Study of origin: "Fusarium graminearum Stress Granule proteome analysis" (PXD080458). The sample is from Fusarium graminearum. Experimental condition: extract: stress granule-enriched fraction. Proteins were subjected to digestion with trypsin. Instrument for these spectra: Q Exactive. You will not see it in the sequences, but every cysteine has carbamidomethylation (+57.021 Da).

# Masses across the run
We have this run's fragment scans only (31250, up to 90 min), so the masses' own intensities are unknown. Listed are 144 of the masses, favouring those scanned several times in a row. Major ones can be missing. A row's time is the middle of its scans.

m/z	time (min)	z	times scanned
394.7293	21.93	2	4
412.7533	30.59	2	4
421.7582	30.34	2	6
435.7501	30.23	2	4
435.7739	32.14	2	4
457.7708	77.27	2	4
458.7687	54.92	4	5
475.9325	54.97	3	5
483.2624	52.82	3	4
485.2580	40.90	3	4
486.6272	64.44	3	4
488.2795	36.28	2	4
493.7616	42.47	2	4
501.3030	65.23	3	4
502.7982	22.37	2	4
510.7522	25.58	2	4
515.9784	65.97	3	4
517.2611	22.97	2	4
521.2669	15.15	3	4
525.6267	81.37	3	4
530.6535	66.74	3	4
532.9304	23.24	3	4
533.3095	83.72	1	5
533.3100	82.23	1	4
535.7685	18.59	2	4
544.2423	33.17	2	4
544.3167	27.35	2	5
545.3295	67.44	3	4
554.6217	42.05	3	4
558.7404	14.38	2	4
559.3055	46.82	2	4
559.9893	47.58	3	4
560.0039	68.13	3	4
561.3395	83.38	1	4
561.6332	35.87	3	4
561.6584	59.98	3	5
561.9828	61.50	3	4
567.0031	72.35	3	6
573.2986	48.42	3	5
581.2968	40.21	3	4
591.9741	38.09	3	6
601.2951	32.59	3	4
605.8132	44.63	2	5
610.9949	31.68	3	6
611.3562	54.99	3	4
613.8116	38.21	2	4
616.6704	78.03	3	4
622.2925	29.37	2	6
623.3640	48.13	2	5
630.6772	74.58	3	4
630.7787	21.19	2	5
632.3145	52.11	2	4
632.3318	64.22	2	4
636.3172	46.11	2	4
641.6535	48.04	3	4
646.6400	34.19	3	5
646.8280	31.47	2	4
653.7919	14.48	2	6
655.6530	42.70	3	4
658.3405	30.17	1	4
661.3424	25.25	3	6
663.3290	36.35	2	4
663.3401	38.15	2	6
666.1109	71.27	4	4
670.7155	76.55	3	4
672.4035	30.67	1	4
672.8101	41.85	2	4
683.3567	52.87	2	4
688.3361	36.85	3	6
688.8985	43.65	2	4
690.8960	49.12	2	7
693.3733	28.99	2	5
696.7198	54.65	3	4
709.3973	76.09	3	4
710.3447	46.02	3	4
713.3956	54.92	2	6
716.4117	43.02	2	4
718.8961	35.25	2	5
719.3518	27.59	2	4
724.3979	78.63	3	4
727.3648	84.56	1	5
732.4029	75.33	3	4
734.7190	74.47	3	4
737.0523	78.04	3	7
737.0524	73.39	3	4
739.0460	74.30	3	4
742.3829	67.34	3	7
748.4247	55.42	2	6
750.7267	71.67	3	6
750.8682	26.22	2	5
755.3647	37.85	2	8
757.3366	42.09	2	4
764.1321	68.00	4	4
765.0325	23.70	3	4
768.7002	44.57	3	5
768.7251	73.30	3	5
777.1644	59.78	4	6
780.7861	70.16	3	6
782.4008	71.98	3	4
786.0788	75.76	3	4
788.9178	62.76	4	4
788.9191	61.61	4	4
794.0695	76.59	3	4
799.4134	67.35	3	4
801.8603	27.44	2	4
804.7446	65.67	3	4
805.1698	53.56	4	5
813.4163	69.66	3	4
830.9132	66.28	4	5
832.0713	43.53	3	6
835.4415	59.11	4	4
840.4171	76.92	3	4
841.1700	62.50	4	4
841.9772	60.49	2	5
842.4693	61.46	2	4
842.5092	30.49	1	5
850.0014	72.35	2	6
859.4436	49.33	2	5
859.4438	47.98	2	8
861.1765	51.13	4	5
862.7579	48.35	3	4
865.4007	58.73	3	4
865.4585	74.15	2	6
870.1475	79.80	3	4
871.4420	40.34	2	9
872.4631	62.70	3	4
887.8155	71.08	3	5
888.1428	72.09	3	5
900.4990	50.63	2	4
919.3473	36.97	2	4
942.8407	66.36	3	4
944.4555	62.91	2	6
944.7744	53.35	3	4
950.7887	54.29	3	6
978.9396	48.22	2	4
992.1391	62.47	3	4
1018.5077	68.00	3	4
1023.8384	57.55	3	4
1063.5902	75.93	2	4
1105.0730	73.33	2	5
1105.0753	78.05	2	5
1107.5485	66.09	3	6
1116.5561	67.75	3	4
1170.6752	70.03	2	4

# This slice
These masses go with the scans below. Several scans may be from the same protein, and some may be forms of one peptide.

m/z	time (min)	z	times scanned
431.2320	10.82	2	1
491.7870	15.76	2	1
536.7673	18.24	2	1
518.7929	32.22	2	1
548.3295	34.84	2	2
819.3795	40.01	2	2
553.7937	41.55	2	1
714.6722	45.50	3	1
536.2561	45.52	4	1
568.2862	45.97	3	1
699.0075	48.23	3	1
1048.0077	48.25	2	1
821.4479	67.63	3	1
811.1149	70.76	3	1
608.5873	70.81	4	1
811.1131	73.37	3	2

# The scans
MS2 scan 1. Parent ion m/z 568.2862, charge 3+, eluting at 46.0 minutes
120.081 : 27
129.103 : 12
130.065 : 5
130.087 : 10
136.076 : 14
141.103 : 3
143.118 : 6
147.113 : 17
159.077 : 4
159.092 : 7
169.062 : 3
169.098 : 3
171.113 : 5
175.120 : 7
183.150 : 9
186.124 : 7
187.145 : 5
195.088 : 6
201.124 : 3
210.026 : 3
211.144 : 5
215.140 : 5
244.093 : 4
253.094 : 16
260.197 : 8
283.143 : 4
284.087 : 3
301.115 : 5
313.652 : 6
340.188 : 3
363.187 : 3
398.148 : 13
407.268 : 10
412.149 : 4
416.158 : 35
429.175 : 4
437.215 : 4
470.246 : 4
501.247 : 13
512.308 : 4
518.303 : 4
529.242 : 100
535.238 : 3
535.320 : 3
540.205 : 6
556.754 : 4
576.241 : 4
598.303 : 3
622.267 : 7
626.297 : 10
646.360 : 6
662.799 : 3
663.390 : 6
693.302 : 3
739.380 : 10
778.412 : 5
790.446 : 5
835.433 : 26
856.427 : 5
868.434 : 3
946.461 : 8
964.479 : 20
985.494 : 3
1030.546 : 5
Call: HDYLPIEGDQQFLK
Certainty: confident, 99%
Source protein: aspartate transaminase (FUG_LOCUS386926, A0A2H3HH69, Gibberella zeae)
Peak assignments:
ion	m/z
Imm-F	120.081
y(1)-H2O	129.103
y(1)-NH3	130.087
Imm-Y	136.076
y(1)	147.113
LP-CO internal	183.150
LP internal	211.144
DQ internal	244.093
b(2)	253.094
y(2)	260.197
GDQ internal	301.115
b(5)^2	313.652
PIE internal	340.188
b(3)-H2O	398.148
y(3)	407.268
b(3)	416.158
GDQQ internal	429.175
a(4)	501.247
y(4)-NH3	518.303
b(4)	529.242
y(4)	535.320
a(5)	598.303
b(5)	626.297
y(5)-NH3	646.360
y(5)	663.390
b(6)	739.380
y(6)	778.412
y(7)	835.433
y(8)-H2O	946.461
y(8)	964.479

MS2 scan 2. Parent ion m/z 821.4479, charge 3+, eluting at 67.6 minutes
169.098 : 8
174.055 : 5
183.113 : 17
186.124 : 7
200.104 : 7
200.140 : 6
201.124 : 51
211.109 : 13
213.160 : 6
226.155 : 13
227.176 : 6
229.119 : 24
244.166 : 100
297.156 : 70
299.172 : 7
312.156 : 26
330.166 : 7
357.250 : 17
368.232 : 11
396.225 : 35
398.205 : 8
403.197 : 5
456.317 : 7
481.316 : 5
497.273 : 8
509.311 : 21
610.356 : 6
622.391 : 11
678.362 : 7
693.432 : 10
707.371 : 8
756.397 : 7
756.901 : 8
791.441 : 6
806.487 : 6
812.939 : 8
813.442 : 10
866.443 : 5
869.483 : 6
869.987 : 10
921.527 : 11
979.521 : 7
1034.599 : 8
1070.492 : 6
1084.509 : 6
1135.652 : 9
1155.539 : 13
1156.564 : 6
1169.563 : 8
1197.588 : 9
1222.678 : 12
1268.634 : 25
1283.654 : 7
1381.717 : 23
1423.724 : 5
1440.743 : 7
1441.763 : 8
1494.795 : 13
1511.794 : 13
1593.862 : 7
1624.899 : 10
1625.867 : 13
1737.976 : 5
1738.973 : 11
Call: EVTPAQVILAW(+31.99)STLDNHVVIPK
Certainty: probable, 90%
Source protein: NADP-dependent oxidoreductase domain-containing protein (FUG_LOCUS416613, A0A4U9FBU3, Gibberella zeae)
Peak assignments:
ion	m/z
PA internal	169.098
AQ internal	200.104
a(2)	201.124
b(2)-H2O	211.109
VI internal	213.160
y(2)-H2O	226.155
IL internal	227.176
b(2)	229.119
y(2)	244.166
PAQ internal	297.156
AQV internal	299.172
b(3)-H2O	312.156
b(3)	330.166
y(3)	357.250
PAQV internal	396.225
TPAQ internal	398.205
LAW(+31.99) internal	403.197
y(4)	456.317
PAQVI internal	509.311
PAQVIL internal	622.391
b(7)-H2O	707.371
y(13)^2	756.397
y(13)^2 13C	756.901
y(7)	806.487
y(14)^2	812.939
y(14)^2 13C	813.442
y(15)^2	869.483
y(15)^2 13C	869.987
y(8)	921.527
y(9)	1034.599
y(10)	1135.652
y(11)	1222.678
y(12)-NH3	1423.724
y(12)	1440.743
y(13)	1511.794
y(15)	1737.976

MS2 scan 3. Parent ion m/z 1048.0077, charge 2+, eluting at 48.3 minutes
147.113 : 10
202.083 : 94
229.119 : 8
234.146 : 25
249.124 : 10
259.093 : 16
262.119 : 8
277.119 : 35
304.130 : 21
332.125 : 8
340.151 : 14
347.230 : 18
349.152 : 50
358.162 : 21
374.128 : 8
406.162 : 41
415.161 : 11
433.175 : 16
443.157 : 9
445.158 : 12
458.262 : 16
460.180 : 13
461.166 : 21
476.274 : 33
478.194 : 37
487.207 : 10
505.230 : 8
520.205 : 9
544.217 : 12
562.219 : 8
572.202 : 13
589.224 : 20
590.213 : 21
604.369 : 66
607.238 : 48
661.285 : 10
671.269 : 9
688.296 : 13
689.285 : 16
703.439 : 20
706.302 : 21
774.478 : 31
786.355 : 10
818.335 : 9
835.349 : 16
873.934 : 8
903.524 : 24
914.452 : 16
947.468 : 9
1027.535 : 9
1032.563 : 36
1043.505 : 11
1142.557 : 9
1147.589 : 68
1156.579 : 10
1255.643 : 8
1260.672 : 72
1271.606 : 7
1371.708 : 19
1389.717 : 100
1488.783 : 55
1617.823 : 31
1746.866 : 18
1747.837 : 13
Call: SNFEEVELDEEAVKELSK
Certainty: confident, 99%
Source protein: NADP-dependent oxidoreductase domain-containing protein (FUG_LOCUS416613, A0A4U9FBU3, Gibberella zeae)
Peak assignments:
ion	m/z
y(1)	147.113
b(2)	202.083
EV internal	229.119
y(2)	234.146
FE-CO internal	249.124
EE internal	259.093
NF internal	262.119
FE internal	277.119
b(3)-NH3	332.125
EEV-H2O internal	340.151
y(3)	347.230
b(3)	349.152
EEV internal	358.162
FEE internal	406.162
DEEA internal	445.158
y(4)-H2O	458.262
b(4)-H2O	460.180
b(4)-NH3	461.166
y(4)	476.274
b(4)	478.194
EEVE internal	487.207
FEEV internal	505.230
NFEE internal	520.205
b(5)-H2O	589.224
b(5)-NH3	590.213
y(5)	604.369
b(5)	607.238
b(6)-H2O	688.296
b(6)-NH3	689.285
y(6)	703.439
b(6)	706.302
y(7)	774.478
b(7)	835.349
y(15)^2	873.934
y(8)	903.524
y(16)^2	947.468
y(9)	1032.563
y(10)	1147.589
y(11)	1260.672
y(12)-H2O	1371.708
y(12)	1389.717
y(13)	1488.783
y(14)	1617.823
y(15)	1746.866

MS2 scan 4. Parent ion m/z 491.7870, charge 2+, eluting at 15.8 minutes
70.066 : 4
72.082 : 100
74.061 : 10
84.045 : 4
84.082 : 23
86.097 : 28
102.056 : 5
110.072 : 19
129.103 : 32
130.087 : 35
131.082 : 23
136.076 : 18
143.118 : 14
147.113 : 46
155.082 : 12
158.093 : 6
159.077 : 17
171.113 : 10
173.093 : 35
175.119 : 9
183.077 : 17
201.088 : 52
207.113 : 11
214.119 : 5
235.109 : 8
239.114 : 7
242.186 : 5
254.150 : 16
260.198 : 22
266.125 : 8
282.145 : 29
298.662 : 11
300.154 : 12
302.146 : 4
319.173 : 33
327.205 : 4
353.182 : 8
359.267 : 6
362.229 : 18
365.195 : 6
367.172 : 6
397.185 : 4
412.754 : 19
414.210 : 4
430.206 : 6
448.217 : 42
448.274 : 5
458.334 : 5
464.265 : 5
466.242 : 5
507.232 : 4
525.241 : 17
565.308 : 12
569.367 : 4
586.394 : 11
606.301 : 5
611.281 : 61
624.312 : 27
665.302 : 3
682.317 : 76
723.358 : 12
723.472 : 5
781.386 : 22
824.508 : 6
Call: SATHQVVLK
Certainty: confident, 99%
Source protein: NADP-dependent oxidoreductase domain-containing protein (FUG_LOCUS416613, A0A4U9FBU3, Gibberella zeae)
Peak assignments:
ion	m/z
Imm-V	72.082
Imm-T	74.061
Imm-Q-NH3	84.045
Imm-K-NH3	84.082
Imm-L/I	86.097
Imm-H	110.072
y(1)-H2O	129.103
y(1)-NH3	130.087
a(2)	131.082
y(1)	147.113
b(2)	159.077
y(2)-H2O	242.186
y(2)	260.198
QVV internal	327.205
y(3)	359.267
y(6)^2	362.229
HQV internal	365.195
THQ internal	367.172
b(4)	397.185
y(7)^2	412.754
y(8)^2	448.274
y(4)	458.334
HQVV internal	464.265
THQV internal	466.242
b(5)-H2O	507.232
b(5)	525.241
y(5)-NH3	569.367
y(5)	586.394
b(6)-H2O	606.301
b(6)	624.312
y(7)	824.508
Further peaks fit a co-eluting peptide: EAVAYESGR [z=2] - y(1) 175.119, b(2) 201.088, b(3) 300.154, y(3) 319.173, y(4) 448.217, y(5) 611.281, y(6) 682.317, y(7) 781.386

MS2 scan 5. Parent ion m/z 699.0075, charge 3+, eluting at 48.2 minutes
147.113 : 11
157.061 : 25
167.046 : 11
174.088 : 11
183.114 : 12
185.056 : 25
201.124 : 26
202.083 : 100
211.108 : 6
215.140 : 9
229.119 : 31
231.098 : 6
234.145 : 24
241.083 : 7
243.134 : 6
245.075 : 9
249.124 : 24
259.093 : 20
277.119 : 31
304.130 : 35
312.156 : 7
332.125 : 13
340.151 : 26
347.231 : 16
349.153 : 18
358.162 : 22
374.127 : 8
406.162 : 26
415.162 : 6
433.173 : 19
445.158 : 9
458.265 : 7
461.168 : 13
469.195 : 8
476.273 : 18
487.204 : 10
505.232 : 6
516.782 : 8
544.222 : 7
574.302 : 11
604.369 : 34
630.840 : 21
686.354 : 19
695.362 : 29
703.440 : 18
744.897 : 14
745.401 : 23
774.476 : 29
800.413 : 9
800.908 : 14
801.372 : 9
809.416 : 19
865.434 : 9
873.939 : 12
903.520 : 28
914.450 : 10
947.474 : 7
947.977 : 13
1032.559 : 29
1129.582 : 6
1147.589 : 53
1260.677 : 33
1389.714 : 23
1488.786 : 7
Same neutral mass as scan 3, at another charge and at about the same time. Recurring here: that scan's y(8), y(9), y(10), y(11), y(12), y(13), y(15)^2 and y(16)^2.
Call: SNFEEVELDEEAVKELSK
Certainty: confident, 99%
Source protein: NADP-dependent oxidoreductase domain-containing protein (FUG_LOCUS416613, A0A4U9FBU3, Gibberella zeae)
Peak assignments:
ion	m/z
y(1)	147.113
a(2)	174.088
LS-H2O internal	183.114
b(2)-NH3	185.056
LS internal	201.124
b(2)	202.083
EV-H2O internal	211.108
EL-CO internal	215.140
EV internal	229.119
EE-CO internal	231.098
y(2)	234.145
EE-H2O internal	241.083
EL internal	243.134
FE-CO internal	249.124
EE internal	259.093
FE internal	277.119
b(3)-NH3	332.125
EEV-H2O internal	340.151
y(3)	347.231
b(3)	349.153
EEV internal	358.162
FEE internal	406.162
DEEA internal	445.158
y(4)-H2O	458.265
b(4)-NH3	461.168
y(4)	476.273
EEVE internal	487.204
FEEV internal	505.232
y(9)^2	516.782
y(10)^2	574.302
y(5)	604.369
y(11)^2	630.840
y(12)-H2O^2	686.354
y(12)^2	695.362
y(6)	703.440
y(13)^2	744.897
y(13)^2 13C	745.401
y(7)	774.476
y(14)-H2O^2	800.413
y(14)-NH3^2	800.908
b(14)-H2O^2	801.372
y(14)^2	809.416
y(15)-NH3^2	865.434
y(15)^2	873.939
y(8)	903.520
y(16)^2	947.474
y(16)^2 13C	947.977
y(9)	1032.559
y(10)-H2O	1129.582
y(10)	1147.589
y(11)	1260.677
y(12)	1389.714
y(13)	1488.786

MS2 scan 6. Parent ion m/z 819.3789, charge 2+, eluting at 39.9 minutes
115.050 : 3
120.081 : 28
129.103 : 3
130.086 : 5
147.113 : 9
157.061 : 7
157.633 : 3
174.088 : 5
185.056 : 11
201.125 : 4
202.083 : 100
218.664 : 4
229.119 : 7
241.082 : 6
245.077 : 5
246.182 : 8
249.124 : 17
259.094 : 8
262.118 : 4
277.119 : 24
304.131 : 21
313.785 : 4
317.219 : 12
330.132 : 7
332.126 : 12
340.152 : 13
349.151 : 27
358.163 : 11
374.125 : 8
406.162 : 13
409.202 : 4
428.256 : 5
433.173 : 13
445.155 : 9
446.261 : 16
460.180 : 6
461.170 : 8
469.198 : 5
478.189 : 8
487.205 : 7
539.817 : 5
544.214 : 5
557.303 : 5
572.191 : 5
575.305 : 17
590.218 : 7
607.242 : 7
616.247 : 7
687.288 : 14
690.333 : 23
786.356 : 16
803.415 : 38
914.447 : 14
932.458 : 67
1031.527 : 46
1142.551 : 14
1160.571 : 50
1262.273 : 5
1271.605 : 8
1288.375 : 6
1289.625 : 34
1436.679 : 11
Compared with scan 5, the neutral mass is about 457.26 Da lighter. Shared peaks include that scan's b(2), b(3) and y(1). Moved by the same mass: scan 5's y(6) to 246.182 (y(2) here), y(7) to 317.219 (y(3) here), y(8) to 446.261 (y(4) here), y(9) to 575.305 (y(5) here), y(10) to 690.333 (y(6) here).
Call: SNFEEVELDEEAVK
Certainty: confident, 99%
Source protein: NADP-dependent oxidoreductase domain-containing protein (FUG_LOCUS416613, A0A4U9FBU3, Gibberella zeae)
Peak assignments:
ion	m/z
Imm-F	120.081
y(1)-H2O	129.103
y(1)-NH3	130.086
y(1)	147.113
a(2)	174.088
b(2)-NH3	185.056
EV-CO internal	201.125
b(2)	202.083
EV internal	229.119
EE-H2O internal	241.082
DE internal	245.077
y(2)	246.182
FE-CO internal	249.124
EE internal	259.094
NF internal	262.118
FE internal	277.119
y(3)	317.219
EEA internal	330.132
b(3)-NH3	332.126
EEV-H2O internal	340.152
b(3)	349.151
EEV internal	358.163
FEE internal	406.162
DEEA internal	445.155
y(4)	446.261
b(4)-H2O	460.180
b(4)-NH3	461.170
b(4)	478.189
EEVE internal	487.205
y(5)	575.305
b(5)	607.242
y(6)	690.333
y(7)	803.415
y(8)-H2O	914.447
y(8)	932.458
y(9)	1031.527
y(10)-H2O	1142.551
y(10)	1160.571
y(11)-H2O	1271.605
y(12)	1436.679

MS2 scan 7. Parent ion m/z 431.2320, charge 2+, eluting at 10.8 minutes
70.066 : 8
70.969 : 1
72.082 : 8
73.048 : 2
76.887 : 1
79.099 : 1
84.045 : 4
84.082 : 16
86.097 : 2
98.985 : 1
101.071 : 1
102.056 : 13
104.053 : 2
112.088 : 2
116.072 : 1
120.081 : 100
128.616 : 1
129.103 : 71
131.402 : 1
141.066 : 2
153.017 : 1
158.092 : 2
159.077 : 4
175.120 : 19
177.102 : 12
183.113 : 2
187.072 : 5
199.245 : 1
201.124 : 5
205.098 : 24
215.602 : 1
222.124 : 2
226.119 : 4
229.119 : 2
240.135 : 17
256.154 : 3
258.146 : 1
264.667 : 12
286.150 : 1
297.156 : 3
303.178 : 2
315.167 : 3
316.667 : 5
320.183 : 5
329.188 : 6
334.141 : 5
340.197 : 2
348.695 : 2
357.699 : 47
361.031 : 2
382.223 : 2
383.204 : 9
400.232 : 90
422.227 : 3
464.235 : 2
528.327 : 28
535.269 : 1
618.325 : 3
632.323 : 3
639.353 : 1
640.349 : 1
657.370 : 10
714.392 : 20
Call: FGEKPQR
Certainty: confident, 99%
Source protein: NADP-dependent oxidoreductase domain-containing protein (FUG_LOCUS416613, A0A4U9FBU3, Gibberella zeae)
Peak assignments:
ion	m/z
Imm-P	70.066
Imm-E-H2O	84.045
Imm-K-NH3	84.082
Imm-Q	101.071
Imm-E	102.056
Imm-R-NH3	112.088
Imm-F	120.081
y(1)-NH3	158.092
GE-CO internal	159.077
y(1)	175.120
a(2)	177.102
GE internal	187.072
b(2)	205.098
PQ internal	226.119
EK-H2O internal	240.135
y(4)-NH3^2	256.154
EK internal	258.146
y(4)^2	264.667
y(2)-NH3	286.150
GEK-H2O internal	297.156
y(2)	303.178
GEK internal	315.167
y(5)-H2O^2	320.183
y(5)^2	329.188
b(3)	334.141
y(6)-H2O^2	348.695
y(6)^2	357.699
y(3)-H2O	382.223
y(3)-NH3	383.204
y(3)	400.232
precursor-H2O^2	422.227
y(4)	528.327
y(5)-H2O	639.353
y(5)-NH3	640.349
y(5)	657.370
y(6)	714.392

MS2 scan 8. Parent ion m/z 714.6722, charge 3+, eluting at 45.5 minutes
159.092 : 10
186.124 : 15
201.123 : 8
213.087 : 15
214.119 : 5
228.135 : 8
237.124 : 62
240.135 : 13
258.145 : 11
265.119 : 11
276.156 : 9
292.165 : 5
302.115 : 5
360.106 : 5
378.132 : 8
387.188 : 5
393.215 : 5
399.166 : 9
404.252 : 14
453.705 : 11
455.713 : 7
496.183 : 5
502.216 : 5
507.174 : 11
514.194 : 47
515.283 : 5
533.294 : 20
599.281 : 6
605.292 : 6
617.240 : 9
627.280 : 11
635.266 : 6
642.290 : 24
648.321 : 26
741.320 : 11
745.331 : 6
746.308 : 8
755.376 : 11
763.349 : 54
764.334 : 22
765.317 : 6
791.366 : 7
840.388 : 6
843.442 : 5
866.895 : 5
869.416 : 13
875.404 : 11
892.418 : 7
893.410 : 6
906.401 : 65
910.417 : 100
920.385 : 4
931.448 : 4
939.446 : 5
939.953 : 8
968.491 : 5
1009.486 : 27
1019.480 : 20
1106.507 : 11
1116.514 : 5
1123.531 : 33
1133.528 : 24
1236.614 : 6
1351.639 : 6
Call: TYKPDWDINVFDDEKEK
Certainty: confident, 99%
Source protein: NADP-dependent oxidoreductase domain-containing protein (FUG_LOCUS416613, A0A4U9FBU3, Gibberella zeae)
Peak assignments:
ion	m/z
Imm-W	159.092
NV-CO internal	186.124
PD internal	213.087
NV internal	214.119
IN internal	228.135
a(2)	237.124
y(2)-H2O	258.145
b(2)	265.119
y(2)	276.156
YK internal	292.165
DW internal	302.115
DDE internal	360.106
FDD internal	378.132
b(6)-H2O^2	387.188
b(3)	393.215
PDW internal	399.166
y(3)	404.252
b(7)^2	453.705
y(7)^2	455.713
DEKE internal	502.216
FDDE internal	507.174
PDWD internal	514.194
y(4)-H2O	515.283
y(4)	533.294
b(5)	605.292
PDWDI internal	627.280
y(5)	648.321
PDWDIN internal	741.320
y(6)-H2O	745.331
y(6)	763.349
y(14)-NH3^2	866.895
y(14)^2	875.404
b(7)	906.401
y(7)	910.417
y(15)^2	939.446
y(15)^2 13C	939.953
y(8)	1009.486
b(8)	1019.480
y(9)-NH3	1106.507
y(9)	1123.531
b(9)	1133.528
y(10)	1236.614
y(11)	1351.639

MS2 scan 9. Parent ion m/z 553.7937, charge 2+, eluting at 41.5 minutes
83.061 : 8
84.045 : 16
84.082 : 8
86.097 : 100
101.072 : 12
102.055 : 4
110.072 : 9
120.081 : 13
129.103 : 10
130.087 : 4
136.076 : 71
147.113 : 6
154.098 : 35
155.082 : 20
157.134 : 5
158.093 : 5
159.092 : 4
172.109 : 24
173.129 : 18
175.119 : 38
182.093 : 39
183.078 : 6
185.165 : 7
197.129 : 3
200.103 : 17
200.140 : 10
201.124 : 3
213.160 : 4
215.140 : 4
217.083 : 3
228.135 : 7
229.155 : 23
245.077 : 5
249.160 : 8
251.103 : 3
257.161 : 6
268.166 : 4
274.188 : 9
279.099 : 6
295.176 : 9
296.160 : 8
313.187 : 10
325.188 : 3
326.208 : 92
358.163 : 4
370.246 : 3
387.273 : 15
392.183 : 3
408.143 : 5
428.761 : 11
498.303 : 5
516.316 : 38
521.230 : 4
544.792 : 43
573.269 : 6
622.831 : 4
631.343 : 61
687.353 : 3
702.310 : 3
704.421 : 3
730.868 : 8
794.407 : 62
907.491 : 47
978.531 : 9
Call: QALYDELVR
Certainty: confident, 99%
Source protein: aspartate transaminase (FUG_LOCUS386926, A0A2H3HH69, Gibberella zeae)
Peak assignments:
ion	m/z
Imm-E-H2O	84.045
Imm-L/I	86.097
a(1)	101.072
Imm-E	102.055
Imm-Y	136.076
y(1)-NH3	158.093
a(2)	172.109
y(1)	175.119
b(2)-H2O	182.093
b(2)-NH3	183.078
LV-CO internal	185.165
b(2)	200.103
LV internal	213.160
DE-CO internal	217.083
DE internal	245.077
YD-CO internal	251.103
y(2)-NH3	257.161
y(2)	274.188
YD internal	279.099
b(3)-H2O	295.176
b(3)-NH3	296.160
b(3)	313.187
DEL internal	358.163
y(3)-NH3	370.246
y(3)	387.273
LYD internal	392.183
YDE internal	408.143
y(4)-H2O	498.303
y(4)	516.316
LYDE internal	521.230
precursor-H2O^2	544.792
b(5)-H2O	573.269
y(5)	631.343
b(6)-H2O	702.310
y(6)	794.407
y(7)	907.491
y(8)	978.531

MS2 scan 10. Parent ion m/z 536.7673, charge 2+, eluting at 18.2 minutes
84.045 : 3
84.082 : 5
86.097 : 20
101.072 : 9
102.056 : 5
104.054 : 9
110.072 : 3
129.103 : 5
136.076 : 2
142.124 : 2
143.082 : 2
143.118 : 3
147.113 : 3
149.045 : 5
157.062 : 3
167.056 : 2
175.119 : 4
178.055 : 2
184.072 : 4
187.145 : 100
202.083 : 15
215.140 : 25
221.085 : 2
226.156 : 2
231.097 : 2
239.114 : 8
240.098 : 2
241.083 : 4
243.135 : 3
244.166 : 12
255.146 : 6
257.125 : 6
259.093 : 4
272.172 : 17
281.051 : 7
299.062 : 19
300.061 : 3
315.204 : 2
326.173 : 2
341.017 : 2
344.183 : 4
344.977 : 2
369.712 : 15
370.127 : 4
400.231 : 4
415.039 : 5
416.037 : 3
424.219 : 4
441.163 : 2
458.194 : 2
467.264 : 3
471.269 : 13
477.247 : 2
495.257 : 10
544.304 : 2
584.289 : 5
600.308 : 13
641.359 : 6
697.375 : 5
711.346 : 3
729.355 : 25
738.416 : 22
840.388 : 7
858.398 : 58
Call: TLEEEAQPR
Certainty: confident, 99%
Source protein: aspartate transaminase (FUG_LOCUS386926, A0A2H3HH69, Gibberella zeae)
Peak assignments:
ion	m/z
Imm-E-H2O	84.045
Imm-L/I	86.097
Imm-Q	101.072
Imm-E	102.056
y(1)	175.119
a(2)	187.145
b(2)	215.140
EE-CO internal	231.097
EE-H2O internal	241.083
LE internal	243.135
y(2)-NH3	255.146
EE internal	259.093
y(2)	272.172
b(3)-H2O	326.173
b(3)	344.183
y(3)	400.231
y(4)	471.269
y(5)	600.308
y(6)-H2O	711.346
y(6)	729.355
y(7)-H2O	840.388
y(7)	858.398

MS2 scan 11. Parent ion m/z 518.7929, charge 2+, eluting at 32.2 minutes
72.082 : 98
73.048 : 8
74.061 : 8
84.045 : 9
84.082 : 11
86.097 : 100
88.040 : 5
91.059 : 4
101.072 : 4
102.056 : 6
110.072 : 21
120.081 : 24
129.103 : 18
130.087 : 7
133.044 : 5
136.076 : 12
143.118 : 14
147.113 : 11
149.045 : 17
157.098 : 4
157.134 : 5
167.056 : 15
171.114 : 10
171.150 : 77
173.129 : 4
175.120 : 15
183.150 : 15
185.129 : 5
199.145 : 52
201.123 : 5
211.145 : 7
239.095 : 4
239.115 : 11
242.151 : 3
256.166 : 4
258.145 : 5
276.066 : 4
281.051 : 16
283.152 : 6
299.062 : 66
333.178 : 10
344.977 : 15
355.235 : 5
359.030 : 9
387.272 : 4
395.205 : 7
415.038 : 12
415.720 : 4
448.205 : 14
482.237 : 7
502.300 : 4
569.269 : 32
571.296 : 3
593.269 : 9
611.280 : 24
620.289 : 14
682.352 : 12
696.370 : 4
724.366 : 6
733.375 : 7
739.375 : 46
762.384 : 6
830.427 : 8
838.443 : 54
Call: VVVGISSYGR
Certainty: confident, 99%
Source protein: chitinase (FUG_LOCUS324031, A0A2H3HCL5, Gibberella zeae)
Peak assignments:
ion	m/z
Imm-V	72.082
Imm-L/I	86.097
VG-CO internal	129.103
Imm-Y	136.076
GI-CO internal	143.118
VG internal	157.098
GI internal	171.114
a(2)	171.150
IS-CO internal	173.129
y(1)	175.120
b(2)	199.145
IS internal	201.123
VVG internal	256.166
GIS internal	258.145
b(4)	355.235
y(3)	395.205
y(4)	482.237
y(5)	569.269
y(6)	682.352
y(7)	739.375
y(8)	838.443

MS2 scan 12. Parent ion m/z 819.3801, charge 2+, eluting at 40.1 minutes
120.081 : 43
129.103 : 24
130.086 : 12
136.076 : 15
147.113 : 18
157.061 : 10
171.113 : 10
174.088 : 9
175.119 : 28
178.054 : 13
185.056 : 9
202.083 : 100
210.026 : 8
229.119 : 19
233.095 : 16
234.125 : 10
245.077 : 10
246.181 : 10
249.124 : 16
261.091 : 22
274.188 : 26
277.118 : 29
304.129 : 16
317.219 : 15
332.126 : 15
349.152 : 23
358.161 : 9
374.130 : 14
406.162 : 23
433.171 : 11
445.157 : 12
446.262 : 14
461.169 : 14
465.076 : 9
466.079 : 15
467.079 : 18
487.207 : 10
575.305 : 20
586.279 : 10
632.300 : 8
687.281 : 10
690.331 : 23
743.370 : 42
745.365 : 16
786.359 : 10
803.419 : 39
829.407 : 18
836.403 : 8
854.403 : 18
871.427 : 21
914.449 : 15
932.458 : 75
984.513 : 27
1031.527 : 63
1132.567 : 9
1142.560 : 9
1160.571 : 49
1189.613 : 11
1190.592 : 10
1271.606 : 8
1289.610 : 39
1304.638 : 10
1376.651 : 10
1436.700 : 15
Same precursor as scan 6 and at about the same time. Shared peaks include scan 6's y(3), y(4), y(5), y(6), y(7), y(8), y(9) and y(10).
Call: SNFEEVELDEEAVK
Certainty: confident, 99%
Source protein: NADP-dependent oxidoreductase domain-containing protein (FUG_LOCUS416613, A0A4U9FBU3, Gibberella zeae)
Peak assignments:
ion	m/z
Imm-F	120.081
y(1)-H2O	129.103
y(1)-NH3	130.086
y(1)	147.113
AV internal	171.113
a(2)	174.088
b(2)-NH3	185.056
b(2)	202.083
EV internal	229.119
DE internal	245.077
y(2)	246.181
FE-CO internal	249.124
FE internal	277.118
y(3)	317.219
b(3)-NH3	332.126
b(3)	349.152
EEV internal	358.161
FEE internal	406.162
DEEA internal	445.157
y(4)	446.262
b(4)-NH3	461.169
EEVE internal	487.207
y(5)	575.305
y(6)	690.331
y(7)	803.419
y(8)-H2O	914.449
y(8)	932.458
y(9)	1031.527
y(10)-H2O	1142.560
y(10)	1160.571
y(11)-H2O	1271.606
y(11)	1289.610

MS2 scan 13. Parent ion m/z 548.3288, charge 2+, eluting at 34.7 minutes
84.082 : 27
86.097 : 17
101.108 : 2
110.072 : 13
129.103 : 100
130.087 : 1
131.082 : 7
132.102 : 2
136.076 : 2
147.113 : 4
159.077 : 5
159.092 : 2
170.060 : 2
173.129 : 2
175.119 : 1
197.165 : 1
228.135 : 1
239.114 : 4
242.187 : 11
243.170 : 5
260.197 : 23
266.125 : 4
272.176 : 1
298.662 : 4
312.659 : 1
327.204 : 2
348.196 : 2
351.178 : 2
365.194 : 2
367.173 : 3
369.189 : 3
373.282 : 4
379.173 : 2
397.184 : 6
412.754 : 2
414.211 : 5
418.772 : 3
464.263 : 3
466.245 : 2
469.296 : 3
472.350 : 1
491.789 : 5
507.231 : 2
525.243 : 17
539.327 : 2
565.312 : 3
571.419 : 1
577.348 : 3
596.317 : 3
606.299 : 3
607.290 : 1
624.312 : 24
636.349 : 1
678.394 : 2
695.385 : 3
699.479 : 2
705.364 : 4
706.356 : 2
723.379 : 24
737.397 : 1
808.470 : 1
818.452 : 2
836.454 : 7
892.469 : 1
Compared with scan 4, the neutral mass is about 113.08 Da heavier. The peaks in common include that scan's b(2), b(4), b(5) and b(6). Moved by the same mass: that scan's y(1) to 260.197 (y(2) here), y(2) to 373.282 (y(3) here), y(3) to 472.350 (y(4) here), y(4) to 571.419 (y(5) here), y(5) to 699.479 (y(6) here).
Call: SATHQVVLKL
Certainty: confident, 99%
Source protein: NADP-dependent oxidoreductase domain-containing protein (FUG_LOCUS416613, A0A4U9FBU3, Gibberella zeae)
Peak assignments:
ion	m/z
Imm-K-NH3	84.082
Imm-L/I	86.097
Imm-K	101.108
Imm-H	110.072
a(2)	131.082
y(1)	132.102
b(2)	159.077
QV internal	228.135
TH internal	239.114
y(2)-H2O	242.187
y(2)-NH3	243.170
y(2)	260.197
HQ internal	266.125
b(6)^2	312.659
QVV internal	327.204
HQV internal	365.194
THQ internal	367.173
a(4)	369.189
y(3)	373.282
b(4)-H2O	379.173
b(4)	397.184
y(7)^2	418.772
HQVV internal	464.263
THQV internal	466.245
y(8)^2	469.296
y(4)	472.350
b(5)-H2O	507.231
b(5)	525.243
precursor-H2O^2	539.327
y(5)	571.419
a(6)	596.317
b(6)-H2O	606.299
b(6)-NH3	607.290
b(6)	624.312
a(7)	695.385
y(6)	699.479
b(7)-H2O	705.364
b(7)-NH3	706.356
b(7)	723.379
b(8)-H2O	818.452

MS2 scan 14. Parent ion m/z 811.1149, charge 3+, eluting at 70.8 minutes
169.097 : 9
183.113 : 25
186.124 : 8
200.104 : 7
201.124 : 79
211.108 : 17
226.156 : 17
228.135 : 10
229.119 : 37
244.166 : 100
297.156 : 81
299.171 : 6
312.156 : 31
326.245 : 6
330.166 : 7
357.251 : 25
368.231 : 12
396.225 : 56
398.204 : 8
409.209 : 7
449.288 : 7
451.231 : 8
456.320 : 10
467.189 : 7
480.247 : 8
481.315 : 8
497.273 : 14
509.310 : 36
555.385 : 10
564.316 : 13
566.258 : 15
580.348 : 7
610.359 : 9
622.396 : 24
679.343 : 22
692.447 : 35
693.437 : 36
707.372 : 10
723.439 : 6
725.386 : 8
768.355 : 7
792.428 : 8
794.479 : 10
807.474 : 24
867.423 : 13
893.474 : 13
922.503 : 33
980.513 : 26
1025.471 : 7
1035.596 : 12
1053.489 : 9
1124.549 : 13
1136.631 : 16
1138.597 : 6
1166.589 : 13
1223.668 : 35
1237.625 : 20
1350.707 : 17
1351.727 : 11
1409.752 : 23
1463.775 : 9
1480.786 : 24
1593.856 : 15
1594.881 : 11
Relative to scan 2, this peptide measures about 31.00 Da lighter. The peaks in common include that scan's b(2), b(3), y(2), y(3) and y(4). Moved by the same mass: scan 2's y(12) to 1409.752, y(13) to 1480.786.
Call: EVTPAQVILAWSTLDN(+0.98)HVVIPK
Certainty: confident, 98%
Source protein: NADP-dependent oxidoreductase domain-containing protein (FUG_LOCUS416613, A0A4U9FBU3, Gibberella zeae)
Peak assignments:
ion	m/z
PA internal	169.097
AQ internal	200.104
a(2)	201.124
b(2)-H2O	211.108
y(2)-H2O	226.156
QV internal	228.135
b(2)	229.119
y(2)	244.166
PAQ internal	297.156
AQV internal	299.171
b(3)-H2O	312.156
VIL internal	326.245
b(3)	330.166
y(3)	357.251
PAQV internal	396.225
TPAQ internal	398.204
b(4)-H2O	409.209
HVVI internal	449.288
N(+0.98)HVV internal	451.231
y(4)	456.320
DN(+0.98)HV internal	467.189
b(5)-H2O	480.247
PAQVI internal	509.310
y(5)	555.385
PAQVIL internal	622.396
y(6)	692.447
b(7)-H2O	707.372
b(7)	725.386
y(7)	807.474
y(8)	922.503
y(9)	1035.596
y(10)	1136.631
y(11)	1223.668
y(12)	1409.752
y(13)	1480.786
y(14)	1593.856

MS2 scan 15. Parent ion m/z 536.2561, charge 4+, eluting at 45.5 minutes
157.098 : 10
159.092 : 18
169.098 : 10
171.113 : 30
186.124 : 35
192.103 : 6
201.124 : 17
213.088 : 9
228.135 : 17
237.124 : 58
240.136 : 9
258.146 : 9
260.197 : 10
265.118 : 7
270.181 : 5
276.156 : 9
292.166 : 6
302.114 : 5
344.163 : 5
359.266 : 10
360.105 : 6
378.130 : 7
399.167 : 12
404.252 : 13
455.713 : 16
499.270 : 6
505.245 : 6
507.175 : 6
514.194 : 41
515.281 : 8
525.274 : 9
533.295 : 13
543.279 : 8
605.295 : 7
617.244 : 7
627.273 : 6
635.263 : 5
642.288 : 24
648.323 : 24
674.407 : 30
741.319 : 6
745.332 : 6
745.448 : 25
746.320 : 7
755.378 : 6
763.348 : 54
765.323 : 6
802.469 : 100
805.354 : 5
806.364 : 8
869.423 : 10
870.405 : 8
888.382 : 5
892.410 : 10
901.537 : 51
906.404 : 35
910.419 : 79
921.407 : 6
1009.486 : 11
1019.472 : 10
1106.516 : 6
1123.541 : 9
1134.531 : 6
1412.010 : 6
Same neutral mass as scan 8, in a different charge state and at about the same time. Shared peaks include scan 8's y(2), y(3), y(4), y(5), y(6), y(7), y(7)^2 and y(8).
Call: TYKPDWDINVFDDEKEK
Certainty: confident, 99%
Source protein: NADP-dependent oxidoreductase domain-containing protein (FUG_LOCUS416613, A0A4U9FBU3, Gibberella zeae)
Peak assignments:
ion	m/z
Imm-W	159.092
PD internal	213.088
IN internal	228.135
a(2)	237.124
y(2)-H2O	258.146
b(2)	265.118
y(2)	276.156
YK internal	292.166
DW internal	302.114
DDE internal	360.105
FDD internal	378.130
PDW internal	399.167
y(3)	404.252
y(7)^2	455.713
y(8)^2	505.245
FDDE internal	507.175
PDWD internal	514.194
y(4)-H2O	515.281
y(4)	533.295
b(5)	605.295
y(5)	648.323
PDWDIN internal	741.319
y(6)-H2O	745.332
y(6)-NH3	746.320
y(6)	763.348
y(7)-H2O	892.410
b(7)	906.404
y(7)	910.419
y(8)	1009.486

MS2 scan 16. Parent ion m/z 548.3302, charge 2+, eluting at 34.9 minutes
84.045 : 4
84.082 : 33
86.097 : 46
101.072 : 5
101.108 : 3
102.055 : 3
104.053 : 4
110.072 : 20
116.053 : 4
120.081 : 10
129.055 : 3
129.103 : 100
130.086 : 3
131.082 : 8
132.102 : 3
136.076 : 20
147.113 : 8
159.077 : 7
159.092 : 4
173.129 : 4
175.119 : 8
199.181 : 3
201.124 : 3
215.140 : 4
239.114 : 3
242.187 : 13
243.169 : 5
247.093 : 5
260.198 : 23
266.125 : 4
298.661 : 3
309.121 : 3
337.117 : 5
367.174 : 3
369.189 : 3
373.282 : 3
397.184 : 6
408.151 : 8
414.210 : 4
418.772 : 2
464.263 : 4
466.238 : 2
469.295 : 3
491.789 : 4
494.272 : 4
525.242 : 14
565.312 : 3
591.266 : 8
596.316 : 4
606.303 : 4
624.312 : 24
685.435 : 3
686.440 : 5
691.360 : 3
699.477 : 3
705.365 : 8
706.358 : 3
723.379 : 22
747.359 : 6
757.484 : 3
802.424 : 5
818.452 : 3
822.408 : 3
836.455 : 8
Same precursor as scan 13 and at about the same time. Recurring here: that scan's b(6), b(7), y(1), y(2), y(3), y(6), y(7)^2 and y(8)^2.
Call: SATHQVVLKL
Certainty: confident, 99%
Source protein: NADP-dependent oxidoreductase domain-containing protein (FUG_LOCUS416613, A0A4U9FBU3, Gibberella zeae)
Peak assignments:
ion	m/z
Imm-Q-NH3	84.045
Imm-K-NH3	84.082
Imm-L/I	86.097
Imm-Q	101.072
Imm-K	101.108
Imm-H	110.072
a(2)	131.082
y(1)	132.102
b(2)	159.077
y(2)-H2O	242.187
y(2)-NH3	243.169
y(2)	260.198
THQ internal	367.174
a(4)	369.189
y(3)	373.282
b(4)	397.184
y(7)^2	418.772
HQVV internal	464.263
THQV internal	466.238
y(8)^2	469.295
b(5)	525.242
a(6)	596.316
b(6)-H2O	606.303
b(6)	624.312
y(6)	699.477
b(7)-H2O	705.365
b(7)-NH3	706.358
b(7)	723.379
b(8)-H2O	818.452

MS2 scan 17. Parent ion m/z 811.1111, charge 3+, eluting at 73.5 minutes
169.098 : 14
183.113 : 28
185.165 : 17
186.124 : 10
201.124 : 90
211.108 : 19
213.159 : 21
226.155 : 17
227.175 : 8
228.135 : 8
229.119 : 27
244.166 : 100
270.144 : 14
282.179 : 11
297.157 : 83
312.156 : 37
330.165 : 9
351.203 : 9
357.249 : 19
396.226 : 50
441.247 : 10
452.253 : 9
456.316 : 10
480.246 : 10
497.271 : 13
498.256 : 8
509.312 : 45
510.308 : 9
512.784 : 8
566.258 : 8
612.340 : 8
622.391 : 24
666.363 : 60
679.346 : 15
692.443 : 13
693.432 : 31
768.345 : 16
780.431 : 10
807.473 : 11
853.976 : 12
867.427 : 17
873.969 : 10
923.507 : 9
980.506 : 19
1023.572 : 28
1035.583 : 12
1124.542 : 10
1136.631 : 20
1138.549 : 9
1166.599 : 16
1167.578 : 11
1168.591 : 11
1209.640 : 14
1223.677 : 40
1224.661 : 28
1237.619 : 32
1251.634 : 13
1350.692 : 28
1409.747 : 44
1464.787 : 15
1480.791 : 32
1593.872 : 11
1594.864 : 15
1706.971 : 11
The same precursor as scan 14, but 3 min later. The peaks in common include scan 14's y(6), y(7), y(9), y(10), y(11), y(12), y(13) and y(14).
Call: EVTPAQVILAWSTLDN(+0.98)HVVIPK
Certainty: probable, 95%
Source protein: NADP-dependent oxidoreductase domain-containing protein (FUG_LOCUS416613, A0A4U9FBU3, Gibberella zeae)
Peak assignments:
ion	m/z
a(2)	201.124
b(2)-H2O	211.108
y(2)-H2O	226.155
b(2)	229.119
y(2)	244.166
TPA internal	270.144
PAQ internal	297.157
b(3)-H2O	312.156
b(3)	330.165
y(3)	357.249
PAQV internal	396.226
y(4)	456.316
b(5)-H2O	480.246
b(5)	498.256
PAQVI internal	509.312
y(11)^2	612.340
PAQVIL internal	622.391
y(6)	692.443
y(7)	807.473
y(15)^2	853.976
y(9)	1035.583
y(10)	1136.631
y(11)	1223.677
y(12)	1409.747
y(13)	1480.791
y(14)	1593.872
y(14) 13C	1594.864
y(15)	1706.971

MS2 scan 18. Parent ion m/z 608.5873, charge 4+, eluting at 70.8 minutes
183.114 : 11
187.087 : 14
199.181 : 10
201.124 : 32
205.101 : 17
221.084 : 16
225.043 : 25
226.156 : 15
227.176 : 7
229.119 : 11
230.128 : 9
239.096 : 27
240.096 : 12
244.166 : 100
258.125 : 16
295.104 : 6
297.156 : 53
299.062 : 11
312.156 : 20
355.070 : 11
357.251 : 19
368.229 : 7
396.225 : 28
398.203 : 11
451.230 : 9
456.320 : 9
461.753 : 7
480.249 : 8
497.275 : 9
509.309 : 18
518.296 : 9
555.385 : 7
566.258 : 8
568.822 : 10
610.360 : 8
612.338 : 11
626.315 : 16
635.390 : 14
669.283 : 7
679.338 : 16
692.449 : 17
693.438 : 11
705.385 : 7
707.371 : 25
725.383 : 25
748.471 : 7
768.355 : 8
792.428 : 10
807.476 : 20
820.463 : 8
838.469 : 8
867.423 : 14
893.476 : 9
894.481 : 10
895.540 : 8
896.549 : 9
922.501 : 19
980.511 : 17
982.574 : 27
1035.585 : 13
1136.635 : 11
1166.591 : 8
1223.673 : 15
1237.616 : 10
The same neutral mass as scan 14, at another charge and at about the same time. Shared peaks include that scan's y(4), y(5), y(6), y(7), y(8), y(9), y(10) and y(11).
Call: EVTPAQVILAWSTLDN(+0.98)HVVIPK
Certainty: confident, 98%
Source protein: NADP-dependent oxidoreductase domain-containing protein (FUG_LOCUS416613, A0A4U9FBU3, Gibberella zeae)
Peak assignments:
ion	m/z
IL-CO internal	199.181
a(2)	201.124
y(2)-H2O	226.156
IL internal	227.176
b(2)	229.119
AW-CO internal	230.128
y(2)	244.166
AW internal	258.125
PAQ internal	297.156
b(3)-H2O	312.156
y(3)	357.251
PAQV internal	396.225
TPAQ internal	398.203
N(+0.98)HVV internal	451.230
y(4)	456.320
y(8)^2	461.753
b(5)-H2O	480.249
PAQVI internal	509.309
y(9)^2	518.296
y(5)	555.385
y(10)^2	568.822
y(11)^2	612.338
b(6)	626.315
y(6)	692.449
b(7)-H2O	707.371
b(7)	725.383
y(7)	807.476
b(8)-H2O	820.463
b(8)	838.469
y(8)	922.501
y(9)	1035.585
y(10)	1136.635
y(11)	1223.673

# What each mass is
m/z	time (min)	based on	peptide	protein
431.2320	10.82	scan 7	FGEKPQR	NADP-dependent oxidoreductase domain-containing protein (A0A4U9FBU3)
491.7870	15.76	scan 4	SATHQVVLK	NADP-dependent oxidoreductase domain-containing protein (A0A4U9FBU3)
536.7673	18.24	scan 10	TLEEEAQPR	aspartate transaminase (A0A2H3HH69)
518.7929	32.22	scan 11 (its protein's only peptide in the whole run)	VVVGISSYGR	chitinase (A0A2H3HCL5) (rests on one peptide)
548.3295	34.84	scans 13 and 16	SATHQVVLKL	NADP-dependent oxidoreductase domain-containing protein (A0A4U9FBU3)
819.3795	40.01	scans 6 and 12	SNFEEVELDEEAVK	NADP-dependent oxidoreductase domain-containing protein (A0A4U9FBU3)
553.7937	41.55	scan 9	QALYDELVR	aspartate transaminase (A0A2H3HH69)
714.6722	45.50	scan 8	TYKPDWDINVFDDEKEK	NADP-dependent oxidoreductase domain-containing protein (A0A4U9FBU3)
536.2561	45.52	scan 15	TYKPDWDINVFDDEKEK	NADP-dependent oxidoreductase domain-containing protein (A0A4U9FBU3)
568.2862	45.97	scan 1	HDYLPIEGDQQFLK	aspartate transaminase (A0A2H3HH69)
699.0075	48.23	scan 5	SNFEEVELDEEAVKELSK	NADP-dependent oxidoreductase domain-containing protein (A0A4U9FBU3)
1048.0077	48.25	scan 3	SNFEEVELDEEAVKELSK	NADP-dependent oxidoreductase domain-containing protein (A0A4U9FBU3)
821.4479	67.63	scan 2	EVTPAQVILAW(+31.99)STLDNHVVIPK	NADP-dependent oxidoreductase domain-containing protein (A0A4U9FBU3)
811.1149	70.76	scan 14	EVTPAQVILAWSTLDN(+0.98)HVVIPK	NADP-dependent oxidoreductase domain-containing protein (A0A4U9FBU3)
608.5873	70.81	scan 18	EVTPAQVILAWSTLDN(+0.98)HVVIPK	NADP-dependent oxidoreductase domain-containing protein (A0A4U9FBU3)
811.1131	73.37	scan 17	EVTPAQVILAWSTLDN(+0.98)HVVIPK	NADP-dependent oxidoreductase domain-containing protein (A0A4U9FBU3)

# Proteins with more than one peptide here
- Scans 1, 9 and 10: 3 peptides of aspartate transaminase (FUG_LOCUS386926, A0A2H3HH69, Gibberella zeae). These scans cover residues 67-80, 165-173 and 329-337 of its 423 residues.
- Scans 2, 3, 4, 5, 6, 7, 8, 12, 13, 14, 15, 16, 17 and 18: 7 peptides of NADP-dependent oxidoreductase domain-containing protein (FUG_LOCUS416613, A0A4U9FBU3, Gibberella zeae). These scans cover residues 246-267, 276-300 and 306-332 of its 332 residues.